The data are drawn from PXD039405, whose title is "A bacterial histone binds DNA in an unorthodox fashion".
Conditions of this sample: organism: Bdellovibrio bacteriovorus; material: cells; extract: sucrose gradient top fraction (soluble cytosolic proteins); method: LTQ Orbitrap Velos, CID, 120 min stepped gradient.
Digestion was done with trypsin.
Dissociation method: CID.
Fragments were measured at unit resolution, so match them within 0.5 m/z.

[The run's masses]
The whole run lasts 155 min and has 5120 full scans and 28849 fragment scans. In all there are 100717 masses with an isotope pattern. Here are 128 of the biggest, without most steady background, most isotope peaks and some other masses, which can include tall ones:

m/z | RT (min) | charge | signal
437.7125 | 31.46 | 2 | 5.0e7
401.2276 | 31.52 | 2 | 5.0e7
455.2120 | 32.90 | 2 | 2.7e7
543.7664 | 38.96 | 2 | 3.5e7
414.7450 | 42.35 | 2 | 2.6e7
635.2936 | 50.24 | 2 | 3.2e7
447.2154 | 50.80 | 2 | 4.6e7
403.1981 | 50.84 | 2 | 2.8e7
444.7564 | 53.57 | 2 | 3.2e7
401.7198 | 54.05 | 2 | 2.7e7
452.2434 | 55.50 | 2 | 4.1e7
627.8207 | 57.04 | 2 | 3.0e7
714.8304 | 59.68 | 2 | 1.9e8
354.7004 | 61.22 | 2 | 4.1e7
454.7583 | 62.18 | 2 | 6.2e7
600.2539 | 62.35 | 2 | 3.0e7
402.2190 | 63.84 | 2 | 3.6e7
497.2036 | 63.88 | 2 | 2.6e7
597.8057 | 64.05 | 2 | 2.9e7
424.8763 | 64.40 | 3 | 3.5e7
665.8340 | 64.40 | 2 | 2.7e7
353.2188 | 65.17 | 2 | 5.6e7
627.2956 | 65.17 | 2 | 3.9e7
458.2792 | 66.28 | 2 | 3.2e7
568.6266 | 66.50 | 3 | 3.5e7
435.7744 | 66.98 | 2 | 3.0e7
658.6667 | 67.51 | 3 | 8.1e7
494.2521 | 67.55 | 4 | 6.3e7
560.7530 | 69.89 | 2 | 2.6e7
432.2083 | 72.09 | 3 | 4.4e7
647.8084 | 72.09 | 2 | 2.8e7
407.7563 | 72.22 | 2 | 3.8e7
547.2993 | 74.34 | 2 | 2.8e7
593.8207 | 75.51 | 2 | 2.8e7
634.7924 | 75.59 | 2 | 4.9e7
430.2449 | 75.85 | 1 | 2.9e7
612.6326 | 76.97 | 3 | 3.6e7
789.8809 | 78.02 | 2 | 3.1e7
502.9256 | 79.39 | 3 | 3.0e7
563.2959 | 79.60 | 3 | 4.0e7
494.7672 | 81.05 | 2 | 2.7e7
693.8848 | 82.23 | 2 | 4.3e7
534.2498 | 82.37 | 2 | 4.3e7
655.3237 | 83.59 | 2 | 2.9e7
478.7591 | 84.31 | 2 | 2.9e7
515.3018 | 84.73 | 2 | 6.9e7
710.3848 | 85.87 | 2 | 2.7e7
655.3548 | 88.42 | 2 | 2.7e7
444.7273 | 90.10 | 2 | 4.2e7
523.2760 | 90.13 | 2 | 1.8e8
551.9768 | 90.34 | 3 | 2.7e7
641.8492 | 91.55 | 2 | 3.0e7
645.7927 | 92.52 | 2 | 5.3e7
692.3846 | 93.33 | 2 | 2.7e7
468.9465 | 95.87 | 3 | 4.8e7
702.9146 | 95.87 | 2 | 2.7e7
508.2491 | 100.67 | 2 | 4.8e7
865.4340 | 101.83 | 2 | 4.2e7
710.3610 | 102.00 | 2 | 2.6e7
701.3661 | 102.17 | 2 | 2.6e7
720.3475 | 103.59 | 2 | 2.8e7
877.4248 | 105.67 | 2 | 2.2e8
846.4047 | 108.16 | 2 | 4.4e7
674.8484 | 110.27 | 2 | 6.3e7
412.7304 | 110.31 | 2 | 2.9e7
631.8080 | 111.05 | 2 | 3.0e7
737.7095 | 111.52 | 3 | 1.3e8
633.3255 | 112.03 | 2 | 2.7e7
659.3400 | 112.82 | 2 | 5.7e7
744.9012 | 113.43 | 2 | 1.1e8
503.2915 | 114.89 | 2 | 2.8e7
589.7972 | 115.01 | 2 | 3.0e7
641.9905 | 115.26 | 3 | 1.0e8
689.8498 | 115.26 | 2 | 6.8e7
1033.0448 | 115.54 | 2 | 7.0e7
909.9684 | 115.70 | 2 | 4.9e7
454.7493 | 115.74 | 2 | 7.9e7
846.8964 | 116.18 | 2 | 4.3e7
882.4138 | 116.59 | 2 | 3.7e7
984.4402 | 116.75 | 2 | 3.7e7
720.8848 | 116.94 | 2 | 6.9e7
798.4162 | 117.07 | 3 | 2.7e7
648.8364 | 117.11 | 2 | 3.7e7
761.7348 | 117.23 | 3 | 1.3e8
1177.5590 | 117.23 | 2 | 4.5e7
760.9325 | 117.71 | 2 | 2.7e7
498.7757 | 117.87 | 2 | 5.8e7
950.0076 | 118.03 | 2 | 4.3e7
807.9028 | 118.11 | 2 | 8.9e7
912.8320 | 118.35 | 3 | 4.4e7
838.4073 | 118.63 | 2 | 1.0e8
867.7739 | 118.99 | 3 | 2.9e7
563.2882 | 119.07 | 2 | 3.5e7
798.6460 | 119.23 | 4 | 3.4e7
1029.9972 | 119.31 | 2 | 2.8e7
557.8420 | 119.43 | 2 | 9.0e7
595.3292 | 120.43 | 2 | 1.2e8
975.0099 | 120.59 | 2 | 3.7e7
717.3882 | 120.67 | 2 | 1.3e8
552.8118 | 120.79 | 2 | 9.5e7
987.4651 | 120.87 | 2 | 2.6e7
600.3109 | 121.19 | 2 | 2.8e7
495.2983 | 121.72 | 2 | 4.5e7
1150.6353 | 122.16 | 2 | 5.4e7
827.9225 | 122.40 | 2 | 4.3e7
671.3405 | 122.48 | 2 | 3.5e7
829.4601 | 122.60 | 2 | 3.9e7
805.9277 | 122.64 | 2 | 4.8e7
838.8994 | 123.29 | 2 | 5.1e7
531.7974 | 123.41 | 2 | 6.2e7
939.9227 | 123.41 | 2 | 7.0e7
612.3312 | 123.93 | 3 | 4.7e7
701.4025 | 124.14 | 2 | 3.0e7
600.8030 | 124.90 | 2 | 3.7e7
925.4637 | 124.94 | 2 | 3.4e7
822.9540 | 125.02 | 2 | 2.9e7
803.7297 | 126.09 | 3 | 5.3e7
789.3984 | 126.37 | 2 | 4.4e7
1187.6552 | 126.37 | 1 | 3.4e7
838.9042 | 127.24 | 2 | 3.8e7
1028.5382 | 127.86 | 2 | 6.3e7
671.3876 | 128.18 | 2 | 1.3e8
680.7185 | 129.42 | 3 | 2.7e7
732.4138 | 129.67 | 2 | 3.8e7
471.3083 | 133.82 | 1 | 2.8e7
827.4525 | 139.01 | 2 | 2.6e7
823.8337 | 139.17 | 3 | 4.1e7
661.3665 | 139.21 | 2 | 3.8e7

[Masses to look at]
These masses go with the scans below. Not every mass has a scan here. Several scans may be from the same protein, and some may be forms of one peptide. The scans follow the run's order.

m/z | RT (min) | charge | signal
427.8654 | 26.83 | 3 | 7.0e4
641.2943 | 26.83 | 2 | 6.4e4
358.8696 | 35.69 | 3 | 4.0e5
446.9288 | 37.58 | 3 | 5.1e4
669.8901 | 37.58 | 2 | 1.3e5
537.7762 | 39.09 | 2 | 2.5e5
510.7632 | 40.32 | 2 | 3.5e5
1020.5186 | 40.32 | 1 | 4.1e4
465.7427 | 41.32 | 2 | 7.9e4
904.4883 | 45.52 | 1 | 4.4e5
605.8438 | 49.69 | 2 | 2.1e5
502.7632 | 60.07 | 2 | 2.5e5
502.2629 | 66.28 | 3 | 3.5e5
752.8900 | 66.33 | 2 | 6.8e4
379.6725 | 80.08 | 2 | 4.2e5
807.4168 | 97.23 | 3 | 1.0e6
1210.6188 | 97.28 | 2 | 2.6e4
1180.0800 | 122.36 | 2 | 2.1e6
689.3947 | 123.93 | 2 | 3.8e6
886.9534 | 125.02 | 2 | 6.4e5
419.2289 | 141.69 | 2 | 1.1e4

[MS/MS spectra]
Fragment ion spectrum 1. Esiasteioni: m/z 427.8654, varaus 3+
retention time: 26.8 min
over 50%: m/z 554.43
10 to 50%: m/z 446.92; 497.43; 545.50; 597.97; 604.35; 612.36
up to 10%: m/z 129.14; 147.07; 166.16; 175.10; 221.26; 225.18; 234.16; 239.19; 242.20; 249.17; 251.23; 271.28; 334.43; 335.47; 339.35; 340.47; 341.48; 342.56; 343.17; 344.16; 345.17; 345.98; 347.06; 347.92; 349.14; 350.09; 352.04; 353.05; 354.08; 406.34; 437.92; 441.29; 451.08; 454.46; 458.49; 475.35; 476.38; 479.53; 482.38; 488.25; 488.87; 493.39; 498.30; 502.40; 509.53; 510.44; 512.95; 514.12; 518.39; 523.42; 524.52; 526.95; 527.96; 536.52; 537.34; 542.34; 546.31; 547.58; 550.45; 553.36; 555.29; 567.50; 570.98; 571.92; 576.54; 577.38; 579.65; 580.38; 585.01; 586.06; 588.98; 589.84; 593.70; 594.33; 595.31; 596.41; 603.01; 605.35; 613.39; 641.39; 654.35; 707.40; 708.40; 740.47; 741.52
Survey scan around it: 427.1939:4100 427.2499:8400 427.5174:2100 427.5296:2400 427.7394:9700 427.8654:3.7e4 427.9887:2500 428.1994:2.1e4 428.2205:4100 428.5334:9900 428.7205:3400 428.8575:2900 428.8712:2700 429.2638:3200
Explained peaks:
349.14 y3
406.34 y4
553.36 y5
654.35 y6
446.92 y8++
497.43 y9++
597.97 y11++
588.98 y11-H2O++
147.07 a2
545.50 b11-H2O++ or y10-H2O++
554.43 y10++ or b11++
Interpretation: SSNTTHTFGSSR, very high, 99%
Protein: AgmX/PglI C-terminal domain-containing protein (Bd1476, Q6MMZ3)

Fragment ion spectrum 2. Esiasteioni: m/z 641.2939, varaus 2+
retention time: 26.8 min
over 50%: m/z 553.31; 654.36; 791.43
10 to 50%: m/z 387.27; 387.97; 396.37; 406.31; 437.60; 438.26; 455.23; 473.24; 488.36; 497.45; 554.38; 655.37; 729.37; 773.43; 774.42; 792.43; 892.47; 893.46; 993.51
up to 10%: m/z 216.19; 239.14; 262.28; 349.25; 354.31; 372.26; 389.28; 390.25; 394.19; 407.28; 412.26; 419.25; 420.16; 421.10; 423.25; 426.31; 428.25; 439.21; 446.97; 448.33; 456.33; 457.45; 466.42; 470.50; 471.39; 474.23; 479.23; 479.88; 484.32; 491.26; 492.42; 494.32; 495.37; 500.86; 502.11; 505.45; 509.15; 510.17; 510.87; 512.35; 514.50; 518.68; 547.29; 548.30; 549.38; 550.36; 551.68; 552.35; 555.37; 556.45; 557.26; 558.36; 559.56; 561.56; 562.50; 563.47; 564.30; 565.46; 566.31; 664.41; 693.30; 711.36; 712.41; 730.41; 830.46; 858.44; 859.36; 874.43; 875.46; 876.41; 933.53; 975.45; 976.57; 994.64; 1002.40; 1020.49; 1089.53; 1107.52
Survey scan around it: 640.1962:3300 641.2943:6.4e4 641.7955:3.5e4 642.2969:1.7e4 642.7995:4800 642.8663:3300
The same neutral mass as scan 1, at another charge and at about the same time. The peaks in common include scan 1's y3, y4, y5, y6 and y9++.
Explained peaks:
262.28 y2
349.25 y3
406.31 y4
553.31 y5
654.36 y6
791.43 y7
396.37 y7++
892.47 y8
993.51 y9
497.45 y9++
390.25 b4
491.26 b5
729.37 b7
876.41 b8
933.53 b9
1020.49 b10
387.27 y7-H2O++
874.43 y8-H2O
488.36 y9-H2O++
372.26 b4-H2O
473.24 b5-H2O
711.36 b7-H2O
858.44 b8-H2O
407.28 y4 iso1
655.37 y6 iso1
730.41 b7 iso1
792.43 y7 iso1
893.46 y8 iso1
994.64 y9 iso1
Interpretation: SSNTTHTFGSSR, very high, 99%
Protein: AgmX/PglI C-terminal domain-containing protein (Bd1476, Q6MMZ3)

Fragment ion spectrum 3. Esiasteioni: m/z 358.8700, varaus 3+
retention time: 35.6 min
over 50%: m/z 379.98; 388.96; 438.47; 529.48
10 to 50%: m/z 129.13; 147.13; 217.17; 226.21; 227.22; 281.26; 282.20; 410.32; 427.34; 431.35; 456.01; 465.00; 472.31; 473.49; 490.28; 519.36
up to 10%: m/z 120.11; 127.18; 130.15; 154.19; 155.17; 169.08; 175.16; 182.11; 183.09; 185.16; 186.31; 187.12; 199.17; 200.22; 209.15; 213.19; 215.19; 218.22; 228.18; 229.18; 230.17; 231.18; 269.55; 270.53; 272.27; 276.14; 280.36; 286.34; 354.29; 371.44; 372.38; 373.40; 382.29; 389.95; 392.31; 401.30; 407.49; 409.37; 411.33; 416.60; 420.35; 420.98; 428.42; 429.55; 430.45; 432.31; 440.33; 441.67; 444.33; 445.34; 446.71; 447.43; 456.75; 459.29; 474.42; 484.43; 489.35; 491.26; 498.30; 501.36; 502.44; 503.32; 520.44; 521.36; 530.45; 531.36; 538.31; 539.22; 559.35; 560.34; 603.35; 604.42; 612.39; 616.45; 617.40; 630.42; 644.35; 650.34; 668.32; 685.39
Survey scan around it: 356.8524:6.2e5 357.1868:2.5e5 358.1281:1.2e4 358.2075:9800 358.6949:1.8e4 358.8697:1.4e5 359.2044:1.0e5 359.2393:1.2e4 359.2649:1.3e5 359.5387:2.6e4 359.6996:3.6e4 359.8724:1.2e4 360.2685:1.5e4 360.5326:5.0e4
Explained peaks: no ion series assigned
Interpretation: no confident match

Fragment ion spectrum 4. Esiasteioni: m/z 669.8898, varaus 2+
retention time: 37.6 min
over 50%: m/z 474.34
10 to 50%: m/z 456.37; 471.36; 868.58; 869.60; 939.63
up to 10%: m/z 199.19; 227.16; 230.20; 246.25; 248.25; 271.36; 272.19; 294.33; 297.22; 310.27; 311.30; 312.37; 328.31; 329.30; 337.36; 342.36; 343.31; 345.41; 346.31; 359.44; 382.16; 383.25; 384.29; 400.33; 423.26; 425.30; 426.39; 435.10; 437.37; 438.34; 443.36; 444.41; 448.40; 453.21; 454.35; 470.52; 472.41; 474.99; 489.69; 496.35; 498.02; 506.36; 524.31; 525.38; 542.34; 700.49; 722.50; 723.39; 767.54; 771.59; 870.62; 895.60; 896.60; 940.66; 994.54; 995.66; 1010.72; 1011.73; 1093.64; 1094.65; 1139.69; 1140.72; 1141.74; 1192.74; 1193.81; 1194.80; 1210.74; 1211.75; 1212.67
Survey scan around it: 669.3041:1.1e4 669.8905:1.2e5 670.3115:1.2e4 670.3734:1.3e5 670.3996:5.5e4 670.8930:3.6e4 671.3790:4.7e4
Explained peaks:
246.25 y2
868.58 y8
939.63 y9
1010.72 y10
1139.69 y11
1210.74 y12
400.33 b4
471.36 b5
994.54 b10
1093.64 b11
328.31 y3-NH3
311.30 b3-H2O
453.21 b5-H2O
443.36 a5
472.41 b5 iso1
869.60 y8 iso1
940.66 y9 iso1
995.66 b10 iso1
1094.65 b11 iso1
1140.72 y11 iso1
1211.75 y12 iso1
Interpretation: KAEAAPAQQVVVK, very high, 99%
Protein: AgmX/PglI C-terminal domain-containing protein (Bd1476, Q6MMZ3)

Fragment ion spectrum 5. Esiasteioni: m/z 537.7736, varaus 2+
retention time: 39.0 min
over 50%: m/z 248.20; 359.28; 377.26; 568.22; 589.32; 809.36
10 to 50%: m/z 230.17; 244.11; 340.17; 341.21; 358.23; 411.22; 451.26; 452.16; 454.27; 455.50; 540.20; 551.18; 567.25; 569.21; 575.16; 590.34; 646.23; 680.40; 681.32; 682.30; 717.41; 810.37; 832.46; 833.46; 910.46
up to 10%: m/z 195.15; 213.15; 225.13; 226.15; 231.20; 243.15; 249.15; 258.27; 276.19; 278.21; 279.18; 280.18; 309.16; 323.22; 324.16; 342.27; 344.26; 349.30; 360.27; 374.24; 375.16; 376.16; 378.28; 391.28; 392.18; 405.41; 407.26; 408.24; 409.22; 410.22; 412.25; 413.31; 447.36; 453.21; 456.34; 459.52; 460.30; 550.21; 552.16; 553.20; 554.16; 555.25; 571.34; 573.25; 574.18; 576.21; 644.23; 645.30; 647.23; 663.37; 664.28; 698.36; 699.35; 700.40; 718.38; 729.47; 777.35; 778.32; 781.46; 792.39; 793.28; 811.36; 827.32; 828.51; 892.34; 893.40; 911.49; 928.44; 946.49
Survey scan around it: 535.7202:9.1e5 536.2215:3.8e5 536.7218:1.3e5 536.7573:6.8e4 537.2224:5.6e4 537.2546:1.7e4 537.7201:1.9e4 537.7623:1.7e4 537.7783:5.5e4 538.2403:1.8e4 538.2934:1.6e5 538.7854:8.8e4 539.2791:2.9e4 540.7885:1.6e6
Explained peaks:
248.20 y2
377.26 y3
589.32 y5
717.41 y6
359.28 y6++
832.46 y7
946.49 y8
243.15 b2
358.23 b3
698.36 b6
827.32 b7
928.44 b8
230.17 y2-H2O
571.34 y5-H2O
700.40 y6-NH3
225.13 b2-H2O
226.15 b2-NH3
340.17 b3-H2O
341.21 b3-NH3
567.25 b5-H2O
568.22 b5-NH3
680.40 b6-H2O
681.32 b6-NH3
809.36 b7-H2O
910.46 b8-H2O
378.28 y3 iso1
569.21 b5-NH3 iso1
590.34 y5 iso1
682.30 b6-NH3 iso1
718.38 y6 iso1
810.37 b7-H2O iso1
833.46 y7 iso1
911.49 b8-H2O iso1
Interpretation: QNDQVLETK, very high, 99%
Protein: AgmX/PglI C-terminal domain-containing protein (Bd1476, Q6MMZ3)

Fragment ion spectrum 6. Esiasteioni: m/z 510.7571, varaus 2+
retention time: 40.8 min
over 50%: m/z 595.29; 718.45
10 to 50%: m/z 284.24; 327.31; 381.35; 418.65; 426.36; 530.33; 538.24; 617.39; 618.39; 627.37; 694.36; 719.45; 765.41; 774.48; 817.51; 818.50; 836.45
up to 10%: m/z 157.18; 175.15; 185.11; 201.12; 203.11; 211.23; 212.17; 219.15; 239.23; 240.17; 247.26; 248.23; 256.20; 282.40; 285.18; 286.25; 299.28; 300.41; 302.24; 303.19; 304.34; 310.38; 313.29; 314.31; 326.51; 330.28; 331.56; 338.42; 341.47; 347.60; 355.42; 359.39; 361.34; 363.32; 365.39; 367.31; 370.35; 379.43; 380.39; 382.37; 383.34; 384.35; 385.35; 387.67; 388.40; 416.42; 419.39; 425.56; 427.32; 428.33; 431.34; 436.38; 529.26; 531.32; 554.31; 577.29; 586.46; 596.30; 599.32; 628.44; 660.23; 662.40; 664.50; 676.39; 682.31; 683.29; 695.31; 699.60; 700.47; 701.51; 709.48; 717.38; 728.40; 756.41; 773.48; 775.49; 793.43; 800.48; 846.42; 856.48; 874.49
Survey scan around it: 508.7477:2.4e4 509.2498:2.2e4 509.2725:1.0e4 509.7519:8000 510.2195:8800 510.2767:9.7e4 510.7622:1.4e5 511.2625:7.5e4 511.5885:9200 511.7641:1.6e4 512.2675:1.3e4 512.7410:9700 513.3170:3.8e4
Explained peaks:
175.15 y1
538.24 y4
595.29 y5
694.36 y6
765.41 y7
836.45 y8
418.65 y8++
185.11 b2
256.20 b3
327.31 b4
426.36 b5
717.38 b8
846.42 b9
577.29 y5-H2O
676.39 y6-H2O
299.28 a4
427.32 b5 iso1
596.30 y5 iso1
695.31 y6 iso1
Interpretation: ALAAVGSM(+15.99)ER, high, 90%
Protein: AgmX/PglI C-terminal domain-containing protein (Bd1476, Q6MMZ3)

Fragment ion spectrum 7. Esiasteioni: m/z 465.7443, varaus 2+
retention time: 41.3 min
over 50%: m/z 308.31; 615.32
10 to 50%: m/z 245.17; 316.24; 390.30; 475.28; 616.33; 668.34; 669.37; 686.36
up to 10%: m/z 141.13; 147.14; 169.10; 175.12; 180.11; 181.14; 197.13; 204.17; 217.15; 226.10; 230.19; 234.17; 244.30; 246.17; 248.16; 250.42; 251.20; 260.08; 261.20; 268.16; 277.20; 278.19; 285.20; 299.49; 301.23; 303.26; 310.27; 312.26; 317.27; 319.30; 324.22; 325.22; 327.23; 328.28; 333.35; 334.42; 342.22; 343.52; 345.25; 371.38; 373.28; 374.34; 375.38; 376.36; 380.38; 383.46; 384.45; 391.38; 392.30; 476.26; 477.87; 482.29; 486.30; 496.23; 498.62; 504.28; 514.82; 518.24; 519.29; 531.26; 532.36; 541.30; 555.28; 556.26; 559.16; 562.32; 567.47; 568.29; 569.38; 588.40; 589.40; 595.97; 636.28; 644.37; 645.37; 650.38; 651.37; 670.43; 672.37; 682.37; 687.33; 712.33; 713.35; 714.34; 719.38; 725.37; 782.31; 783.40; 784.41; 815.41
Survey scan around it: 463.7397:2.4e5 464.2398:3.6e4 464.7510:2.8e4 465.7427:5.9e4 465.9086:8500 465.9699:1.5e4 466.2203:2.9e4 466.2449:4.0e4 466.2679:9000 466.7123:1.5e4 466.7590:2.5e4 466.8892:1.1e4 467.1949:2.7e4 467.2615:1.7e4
Explained peaks:
175.12 y1
390.30 y4
518.24 y5
615.32 y6
308.31 y6++
686.36 y7
783.40 y8
245.17 b2
316.24 b3
541.30 b5
668.34 y7-H2O
217.15 a2
519.29 y5 iso1
616.33 y6 iso1
687.33 y7 iso1
784.41 y8 iso1
Interpretation: FPAPQGGTR, high, 95%
Protein: AgmX/PglI C-terminal domain-containing protein (Bd1476, Q6MMZ3)

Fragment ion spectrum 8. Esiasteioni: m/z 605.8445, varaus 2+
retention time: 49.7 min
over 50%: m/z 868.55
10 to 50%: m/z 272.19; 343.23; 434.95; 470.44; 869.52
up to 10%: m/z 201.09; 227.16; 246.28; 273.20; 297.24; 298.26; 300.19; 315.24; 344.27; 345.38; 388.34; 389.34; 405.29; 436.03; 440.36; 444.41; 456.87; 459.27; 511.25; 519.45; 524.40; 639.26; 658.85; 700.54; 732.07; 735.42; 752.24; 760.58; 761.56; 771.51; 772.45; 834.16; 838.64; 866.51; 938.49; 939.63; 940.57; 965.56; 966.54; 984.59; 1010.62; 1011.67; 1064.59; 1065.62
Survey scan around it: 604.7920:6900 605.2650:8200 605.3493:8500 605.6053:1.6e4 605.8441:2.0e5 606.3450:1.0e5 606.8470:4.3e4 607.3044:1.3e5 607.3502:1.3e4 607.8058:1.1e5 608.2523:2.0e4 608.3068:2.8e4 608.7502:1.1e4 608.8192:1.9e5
Relative to scan 4, the neutral mass is about 128.09 Da lighter. Shared peaks include that scan's y2, y8, y9 and y10. Moved by the same mass: that scan's b4 to 272.19 (b3 here), b5 to 343.23 (b4 here), b10 to 866.51 (b9 here), b11 to 965.56 (b10 here).
Explained peaks:
246.28 y2
444.41 y4
700.54 y6
771.51 y7
868.55 y8
434.95 y8++
939.63 y9
470.44 y9++
1010.62 y10
201.09 b2
272.19 b3
343.23 b4
866.51 b9
965.56 b10
1064.59 b11
315.24 a4
772.45 y7 iso1
869.52 y8 iso1
940.57 y9 iso1
966.54 b10 iso1
1011.67 y10 iso1
1065.62 b11 iso1
Interpretation: AEAAPAQQVVVK, very high, 99%
Protein: AgmX/PglI C-terminal domain-containing protein (Bd1476, Q6MMZ3)

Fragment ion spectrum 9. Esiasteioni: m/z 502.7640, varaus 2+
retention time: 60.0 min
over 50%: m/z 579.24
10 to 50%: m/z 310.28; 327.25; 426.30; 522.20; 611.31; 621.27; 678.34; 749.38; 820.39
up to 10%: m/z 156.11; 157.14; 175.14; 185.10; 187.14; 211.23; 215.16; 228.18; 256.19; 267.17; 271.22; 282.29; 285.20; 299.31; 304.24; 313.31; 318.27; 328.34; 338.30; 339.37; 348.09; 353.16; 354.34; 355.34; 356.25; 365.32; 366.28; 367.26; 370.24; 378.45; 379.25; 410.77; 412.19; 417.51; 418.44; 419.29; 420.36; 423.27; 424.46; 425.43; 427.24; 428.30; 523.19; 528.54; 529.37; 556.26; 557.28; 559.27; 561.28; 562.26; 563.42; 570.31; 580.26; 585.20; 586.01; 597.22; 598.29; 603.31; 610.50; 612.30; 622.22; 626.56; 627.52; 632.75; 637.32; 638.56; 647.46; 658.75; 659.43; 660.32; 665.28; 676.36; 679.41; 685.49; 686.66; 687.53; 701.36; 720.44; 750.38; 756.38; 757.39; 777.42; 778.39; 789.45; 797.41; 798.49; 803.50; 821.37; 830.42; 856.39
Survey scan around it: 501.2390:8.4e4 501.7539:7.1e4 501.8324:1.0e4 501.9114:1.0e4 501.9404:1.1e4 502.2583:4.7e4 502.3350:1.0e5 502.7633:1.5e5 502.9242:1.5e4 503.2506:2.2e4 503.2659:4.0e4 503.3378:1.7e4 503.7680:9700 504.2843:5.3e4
Against scan 6, the neutral mass is about 15.99 Da lighter. Recurring here: scan 6's b2, b3, b4, b5 and y1. Moved by the same mass: that scan's b8 to 701.36, b9 to 830.42, y4 to 522.20, y5 to 579.24, y6 to 678.34.
Explained peaks:
175.14 y1
304.24 y2
522.20 y4
579.24 y5
678.34 y6
749.38 y7
820.39 y8
410.77 y8++
185.10 b2
256.19 b3
327.25 b4
426.30 b5
570.31 b7
701.36 b8
830.42 b9
561.28 y5-H2O
228.18 a3
427.24 b5 iso1
523.19 y4 iso1
580.26 y5 iso1
679.41 y6 iso1
750.38 y7 iso1
821.37 y8 iso1
Interpretation: ALAAVGSMER, very high, 99%
Protein: AgmX/PglI C-terminal domain-containing protein (Bd1476, Q6MMZ3)

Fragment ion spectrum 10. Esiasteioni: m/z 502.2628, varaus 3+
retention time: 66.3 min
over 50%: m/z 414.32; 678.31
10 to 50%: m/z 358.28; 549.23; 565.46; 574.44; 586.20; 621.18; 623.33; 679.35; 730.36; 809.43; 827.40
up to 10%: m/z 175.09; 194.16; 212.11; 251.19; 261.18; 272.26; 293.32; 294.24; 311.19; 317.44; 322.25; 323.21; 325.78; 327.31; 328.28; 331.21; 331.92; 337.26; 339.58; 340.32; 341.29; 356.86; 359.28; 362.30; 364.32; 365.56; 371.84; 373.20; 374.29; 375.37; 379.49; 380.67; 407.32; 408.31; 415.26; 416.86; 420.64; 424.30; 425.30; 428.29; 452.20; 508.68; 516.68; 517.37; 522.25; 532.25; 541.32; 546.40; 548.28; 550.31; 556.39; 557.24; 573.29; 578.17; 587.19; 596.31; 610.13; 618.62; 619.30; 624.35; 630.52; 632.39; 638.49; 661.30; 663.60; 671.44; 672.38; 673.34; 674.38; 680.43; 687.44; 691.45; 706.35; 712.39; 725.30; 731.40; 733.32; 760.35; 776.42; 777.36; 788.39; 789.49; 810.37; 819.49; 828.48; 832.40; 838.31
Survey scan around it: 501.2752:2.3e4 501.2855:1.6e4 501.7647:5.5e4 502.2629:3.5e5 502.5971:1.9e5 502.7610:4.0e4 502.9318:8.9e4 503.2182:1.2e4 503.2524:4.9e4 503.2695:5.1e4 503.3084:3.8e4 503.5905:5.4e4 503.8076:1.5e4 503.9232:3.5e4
Explained peaks:
261.18 y2
358.28 y3
586.20 y5
673.34 y6
730.36 y7
827.40 y8
414.32 y8++
251.19 b2
549.23 b5
678.31 b6
339.58 b6++
832.40 b8
416.86 b8++
574.44 b11++
809.43 y8-H2O
565.46 b11-H2O++
359.28 y3 iso1
550.31 b5 iso1
587.19 y5 iso1
674.38 y6 iso1
679.35 b6 iso1
731.40 y7 iso1
828.48 y8 iso1
Interpretation: LHLANEPGSLDPNK, very high, 99%
Protein: ABC-type dipeptide/oligopeptide/nickel transport systems (oppA, Q6MLN5)

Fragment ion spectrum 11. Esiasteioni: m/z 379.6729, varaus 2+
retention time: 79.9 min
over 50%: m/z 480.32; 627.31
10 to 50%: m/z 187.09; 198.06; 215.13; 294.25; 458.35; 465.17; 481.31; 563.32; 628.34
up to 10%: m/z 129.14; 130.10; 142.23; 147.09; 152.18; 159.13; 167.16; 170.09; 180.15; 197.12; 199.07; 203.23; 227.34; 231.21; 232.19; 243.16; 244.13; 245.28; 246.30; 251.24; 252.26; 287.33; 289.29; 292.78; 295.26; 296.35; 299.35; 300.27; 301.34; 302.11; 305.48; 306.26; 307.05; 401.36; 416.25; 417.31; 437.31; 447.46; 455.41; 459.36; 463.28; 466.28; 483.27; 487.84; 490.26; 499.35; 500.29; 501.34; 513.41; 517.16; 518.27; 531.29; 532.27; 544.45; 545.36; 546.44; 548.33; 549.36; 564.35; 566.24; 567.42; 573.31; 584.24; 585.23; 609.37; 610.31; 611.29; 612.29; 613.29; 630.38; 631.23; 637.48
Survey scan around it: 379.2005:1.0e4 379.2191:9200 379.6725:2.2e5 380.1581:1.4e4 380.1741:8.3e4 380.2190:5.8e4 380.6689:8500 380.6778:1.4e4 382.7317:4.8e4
Explained peaks: no ion series assigned
Interpretation: no reliable match

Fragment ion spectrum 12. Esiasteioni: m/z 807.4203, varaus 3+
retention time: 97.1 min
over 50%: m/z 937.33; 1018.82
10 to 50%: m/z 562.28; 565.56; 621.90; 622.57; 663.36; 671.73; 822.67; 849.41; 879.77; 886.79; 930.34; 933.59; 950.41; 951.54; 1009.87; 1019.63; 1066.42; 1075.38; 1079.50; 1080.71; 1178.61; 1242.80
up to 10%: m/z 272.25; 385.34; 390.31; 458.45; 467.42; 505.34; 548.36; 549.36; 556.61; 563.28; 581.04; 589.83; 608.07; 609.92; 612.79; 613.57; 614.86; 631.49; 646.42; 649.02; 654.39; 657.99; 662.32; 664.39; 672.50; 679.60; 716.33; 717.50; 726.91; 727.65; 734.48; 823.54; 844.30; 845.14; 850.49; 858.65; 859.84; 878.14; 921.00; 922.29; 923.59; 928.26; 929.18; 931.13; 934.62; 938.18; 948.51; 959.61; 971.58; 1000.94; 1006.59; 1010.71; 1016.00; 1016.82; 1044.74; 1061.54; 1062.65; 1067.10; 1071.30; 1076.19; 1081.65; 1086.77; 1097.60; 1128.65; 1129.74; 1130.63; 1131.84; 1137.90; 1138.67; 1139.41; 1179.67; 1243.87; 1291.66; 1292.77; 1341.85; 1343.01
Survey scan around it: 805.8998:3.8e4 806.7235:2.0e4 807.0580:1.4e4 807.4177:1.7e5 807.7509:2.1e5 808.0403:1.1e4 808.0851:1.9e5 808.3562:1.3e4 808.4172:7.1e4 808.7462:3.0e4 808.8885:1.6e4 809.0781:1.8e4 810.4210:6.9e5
Explained peaks:
390.31 y3
505.34 y4
562.28 y5
663.36 y6
734.48 y7
849.41 y8
950.41 y9
1079.50 y10
1178.61 y11
589.83 y11++
1291.66 y12
646.42 y12++
822.67 y15++
886.79 y16++
937.33 y17++
1018.82 y18++
1075.38 y19++
272.25 b3
385.34 b4
548.36 b5
933.59 b8
1129.74 b10
565.56 b10++
1242.80 b11
621.90 b11++
1341.85 b12
671.73 b12++
844.30 b15++
879.77 b16++
930.34 b17++
1137.90 b21++
1061.54 y10-H2O
563.28 y5 iso1
664.39 y6 iso1
850.49 y8 iso1
934.62 b8 iso1
951.54 y9 iso1
1062.65 y10-H2O iso1
1130.63 b10 iso1
1179.67 y11 iso1
1243.87 b11 iso1
1292.77 y12 iso1
1343.01 b12 iso1
Interpretation: TGLLYTQRPVIVETDATGDENK, very high, 99%
Protein: Outer membrane protein beta-barrel domain-containing protein (Bd0293, Q6MR08)

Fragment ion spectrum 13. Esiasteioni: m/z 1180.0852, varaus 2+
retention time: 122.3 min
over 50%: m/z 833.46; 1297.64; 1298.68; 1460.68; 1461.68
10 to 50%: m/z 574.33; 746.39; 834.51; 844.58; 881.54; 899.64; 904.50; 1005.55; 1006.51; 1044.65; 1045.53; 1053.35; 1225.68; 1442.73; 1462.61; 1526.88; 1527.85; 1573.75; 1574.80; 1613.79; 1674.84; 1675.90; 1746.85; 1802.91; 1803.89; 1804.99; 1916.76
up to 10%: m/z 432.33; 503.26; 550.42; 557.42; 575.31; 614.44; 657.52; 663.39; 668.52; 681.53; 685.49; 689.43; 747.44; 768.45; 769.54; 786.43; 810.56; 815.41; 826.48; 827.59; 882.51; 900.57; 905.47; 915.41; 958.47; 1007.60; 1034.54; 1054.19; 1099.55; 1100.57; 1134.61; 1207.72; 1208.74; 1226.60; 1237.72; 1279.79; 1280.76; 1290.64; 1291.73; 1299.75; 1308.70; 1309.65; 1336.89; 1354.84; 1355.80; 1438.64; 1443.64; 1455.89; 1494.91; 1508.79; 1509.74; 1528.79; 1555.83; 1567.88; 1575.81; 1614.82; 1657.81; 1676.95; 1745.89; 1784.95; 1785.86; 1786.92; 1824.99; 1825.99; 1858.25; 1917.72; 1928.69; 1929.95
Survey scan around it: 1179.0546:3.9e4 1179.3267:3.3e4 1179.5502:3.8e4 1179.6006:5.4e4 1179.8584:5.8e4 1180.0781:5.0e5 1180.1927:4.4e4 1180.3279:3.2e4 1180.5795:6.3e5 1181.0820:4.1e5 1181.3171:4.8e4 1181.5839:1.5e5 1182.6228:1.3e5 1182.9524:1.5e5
Explained peaks:
432.33 y4
574.33 y6
689.43 y7
746.39 y8
833.46 y9
904.50 y10
1005.55 y11
1134.61 y12
1297.64 y13
1460.68 y14
1573.75 y15
1674.84 y16
1745.89 y17
1802.91 y18
958.47 y19++
614.44 b6
685.49 b7
786.43 b8
899.64 b9
1225.68 b11
1354.84 b12
1455.89 b13
1526.88 b14
1613.79 b15
1785.86 b17
815.41 y9-H2O
1442.73 y14-H2O
1555.83 y15-H2O
1657.81 y16-NH3
1784.95 y18-H2O
668.52 b7-NH3
768.45 b8-H2O
769.54 b8-NH3
881.54 b9-H2O
1044.65 b10-H2O
1207.72 b11-H2O
1508.79 b14-H2O
657.52 a7
1034.54 a10
575.31 y6 iso1
747.44 y8 iso1
834.51 y9 iso1
900.57 b9 iso1
905.47 y10 iso1
1006.51 y11 iso1
1226.60 b11 iso1
1298.68 y13 iso1
1355.80 b12 iso1
1461.68 y14 iso1
1527.85 b14 iso1
1574.80 y15 iso1
1614.82 b15 iso1
1675.90 y16 iso1
1786.92 b17 iso1
1803.89 y18 iso1
Interpretation: FAPQLGATLYYETASGDAADGLK, very high, 99%
Protein: Outer membrane protein beta-barrel domain-containing protein (Bd0293, Q6MR08)

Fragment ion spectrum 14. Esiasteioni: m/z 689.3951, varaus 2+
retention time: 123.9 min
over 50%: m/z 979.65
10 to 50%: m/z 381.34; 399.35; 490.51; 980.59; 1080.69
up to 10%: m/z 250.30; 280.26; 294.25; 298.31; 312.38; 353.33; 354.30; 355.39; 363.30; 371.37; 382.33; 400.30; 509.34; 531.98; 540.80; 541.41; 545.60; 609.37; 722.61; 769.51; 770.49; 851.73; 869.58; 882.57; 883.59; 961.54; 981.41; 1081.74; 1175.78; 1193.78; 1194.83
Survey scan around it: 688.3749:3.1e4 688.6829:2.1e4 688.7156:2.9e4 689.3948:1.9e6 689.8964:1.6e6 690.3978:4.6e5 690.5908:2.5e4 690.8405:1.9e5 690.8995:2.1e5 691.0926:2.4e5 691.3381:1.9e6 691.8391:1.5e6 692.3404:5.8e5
Explained peaks:
294.25 y2
509.34 y5
769.51 y7
882.57 y8
979.65 y9
490.51 y9++
1080.69 y10
540.80 y10++
1193.78 y11
298.31 b3
399.35 b4
869.58 b8
531.98 y10-H2O++
1175.78 y11-H2O
280.26 b3-H2O
371.37 a4
381.34 y3 or b4-H2O
400.30 b4 iso1
770.49 y7 iso1
883.59 y8 iso1
980.59 y9 iso1
1081.74 y10 iso1
1194.83 y11 iso1
Interpretation: SPLTPIIFGASFK, very high, 99%
Protein: Outer membrane protein beta-barrel domain-containing protein (Bd0293, Q6MR08)

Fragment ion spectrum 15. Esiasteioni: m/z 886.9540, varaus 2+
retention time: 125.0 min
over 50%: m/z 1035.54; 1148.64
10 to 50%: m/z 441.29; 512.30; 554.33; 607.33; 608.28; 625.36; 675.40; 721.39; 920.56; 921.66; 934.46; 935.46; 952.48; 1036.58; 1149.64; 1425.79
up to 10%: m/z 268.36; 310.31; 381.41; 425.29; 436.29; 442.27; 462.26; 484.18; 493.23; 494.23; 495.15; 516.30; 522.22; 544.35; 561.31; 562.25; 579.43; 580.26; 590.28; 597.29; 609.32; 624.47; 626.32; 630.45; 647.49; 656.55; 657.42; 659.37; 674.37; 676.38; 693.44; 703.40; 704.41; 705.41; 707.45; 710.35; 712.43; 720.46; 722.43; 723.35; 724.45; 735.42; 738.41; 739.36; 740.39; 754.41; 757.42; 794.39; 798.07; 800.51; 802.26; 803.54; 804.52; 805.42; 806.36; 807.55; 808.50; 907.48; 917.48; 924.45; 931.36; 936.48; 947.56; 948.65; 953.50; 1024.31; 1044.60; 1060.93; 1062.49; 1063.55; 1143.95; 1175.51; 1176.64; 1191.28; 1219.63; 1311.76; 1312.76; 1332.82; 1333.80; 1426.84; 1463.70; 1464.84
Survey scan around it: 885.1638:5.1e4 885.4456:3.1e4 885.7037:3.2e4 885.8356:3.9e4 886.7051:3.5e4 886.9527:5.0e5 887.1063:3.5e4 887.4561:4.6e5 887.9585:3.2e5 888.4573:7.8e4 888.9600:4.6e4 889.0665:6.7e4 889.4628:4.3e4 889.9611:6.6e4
Explained peaks:
310.31 y2
441.29 y3
554.33 y4
625.36 y5
724.45 y6
920.56 y8
1035.54 y9
1148.64 y10
1311.76 y11
1425.79 y12
462.26 b4
738.41 b6
952.48 b8
1219.63 b11
1332.82 b12
1463.70 b13
707.45 y6-NH3
608.28 b5-NH3
720.46 b6-H2O
721.39 b6-NH3
934.46 b8-H2O
935.46 b8-NH3
597.29 a5
710.35 a6
924.45 a8
607.33 b5-H2O or y5-H2O
442.27 y3 iso1
609.32 b5-NH3 iso1
626.32 y5 iso1
722.43 b6-NH3 iso1
739.36 b6 iso1
921.66 y8 iso1
936.48 b8-NH3 iso1
953.50 b8 iso1
1036.58 y9 iso1
1149.64 y10 iso1
1312.76 y11 iso1
1333.80 b12 iso1
1426.84 y12 iso1
1464.84 b13 iso1
Interpretation: ISM(+15.99)NYLDVPVALMYK, very high, 99%
Protein: Outer membrane protein beta-barrel domain-containing protein (Bd0293, Q6MR08)

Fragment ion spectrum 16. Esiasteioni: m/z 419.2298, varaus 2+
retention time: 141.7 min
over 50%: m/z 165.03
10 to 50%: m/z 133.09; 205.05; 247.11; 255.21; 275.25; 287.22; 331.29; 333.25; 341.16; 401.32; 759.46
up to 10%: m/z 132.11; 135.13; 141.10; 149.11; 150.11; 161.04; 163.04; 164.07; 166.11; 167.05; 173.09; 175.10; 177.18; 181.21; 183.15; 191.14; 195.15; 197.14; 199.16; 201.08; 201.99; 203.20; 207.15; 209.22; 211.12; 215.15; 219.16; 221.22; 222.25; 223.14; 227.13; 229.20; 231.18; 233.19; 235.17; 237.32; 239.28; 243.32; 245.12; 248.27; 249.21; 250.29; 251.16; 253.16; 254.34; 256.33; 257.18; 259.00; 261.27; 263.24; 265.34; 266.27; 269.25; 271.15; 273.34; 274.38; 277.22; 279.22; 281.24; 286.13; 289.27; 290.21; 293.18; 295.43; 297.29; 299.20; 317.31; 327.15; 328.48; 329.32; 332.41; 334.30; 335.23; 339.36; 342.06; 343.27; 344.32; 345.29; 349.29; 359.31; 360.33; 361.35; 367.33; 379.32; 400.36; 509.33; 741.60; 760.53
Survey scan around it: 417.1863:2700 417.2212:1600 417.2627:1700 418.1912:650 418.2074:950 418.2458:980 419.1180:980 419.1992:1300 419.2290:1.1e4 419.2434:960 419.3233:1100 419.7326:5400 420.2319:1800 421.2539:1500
Explained peaks: no ion series assigned
Interpretation: unidentified

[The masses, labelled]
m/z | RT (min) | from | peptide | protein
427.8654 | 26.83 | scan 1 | SSNTTHTFGSSR | AgmX/PglI C-terminal domain-containing protein (Q6MMZ3)
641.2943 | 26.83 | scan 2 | SSNTTHTFGSSR | AgmX/PglI C-terminal domain-containing protein (Q6MMZ3)
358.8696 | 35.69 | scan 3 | unlabelled | -
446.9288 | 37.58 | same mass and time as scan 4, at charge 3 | KAEAAPAQQVVVK | AgmX/PglI C-terminal domain-containing protein (Q6MMZ3)
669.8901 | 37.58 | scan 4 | KAEAAPAQQVVVK | AgmX/PglI C-terminal domain-containing protein (Q6MMZ3)
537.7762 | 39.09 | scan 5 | QNDQVLETK | AgmX/PglI C-terminal domain-containing protein (Q6MMZ3)
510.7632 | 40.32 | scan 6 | ALAAVGSM(+15.99)ER | AgmX/PglI C-terminal domain-containing protein (Q6MMZ3)
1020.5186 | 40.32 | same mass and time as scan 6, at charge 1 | ALAAVGSM(+15.99)ER | AgmX/PglI C-terminal domain-containing protein (Q6MMZ3)
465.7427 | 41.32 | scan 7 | FPAPQGGTR | AgmX/PglI C-terminal domain-containing protein (Q6MMZ3)
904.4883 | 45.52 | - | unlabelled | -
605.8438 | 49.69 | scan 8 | AEAAPAQQVVVK | AgmX/PglI C-terminal domain-containing protein (Q6MMZ3)
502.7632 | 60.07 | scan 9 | ALAAVGSMER | AgmX/PglI C-terminal domain-containing protein (Q6MMZ3)
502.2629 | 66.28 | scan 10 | LHLANEPGSLDPNK | oppA
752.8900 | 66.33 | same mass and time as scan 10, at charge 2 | LHLANEPGSLDPNK | oppA
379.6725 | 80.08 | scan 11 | unlabelled | -
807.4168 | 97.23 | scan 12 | TGLLYTQRPVIVETDATGDENK | Outer membrane protein beta-barrel domain-containing protein (Q6MR08)
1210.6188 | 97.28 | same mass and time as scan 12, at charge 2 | TGLLYTQRPVIVETDATGDENK | Outer membrane protein beta-barrel domain-containing protein (Q6MR08)
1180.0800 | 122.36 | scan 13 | FAPQLGATLYYETASGDAADGLK | Outer membrane protein beta-barrel domain-containing protein (Q6MR08)
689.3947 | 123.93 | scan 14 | SPLTPIIFGASFK | Outer membrane protein beta-barrel domain-containing protein (Q6MR08)
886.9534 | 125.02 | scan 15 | ISM(+15.99)NYLDVPVALMYK | Outer membrane protein beta-barrel domain-containing protein (Q6MR08)
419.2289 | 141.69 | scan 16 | unlabelled | -

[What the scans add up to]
- Scans 1, 2, 4, 5, 6, 7, 8 and 9: 6 peptides of AgmX/PglI C-terminal domain-containing protein (Bd1476, Q6MMZ3). These scans cover residues 22-33, 128-136, 251-263, 328-337 and 467-475 of its 488 residues.
- Scans 12, 13, 14 and 15: 4 peptides of Outer membrane protein beta-barrel domain-containing protein (Bd0293, Q6MR08). These scans cover residues 77-113 and 144-179 of its 193 residues.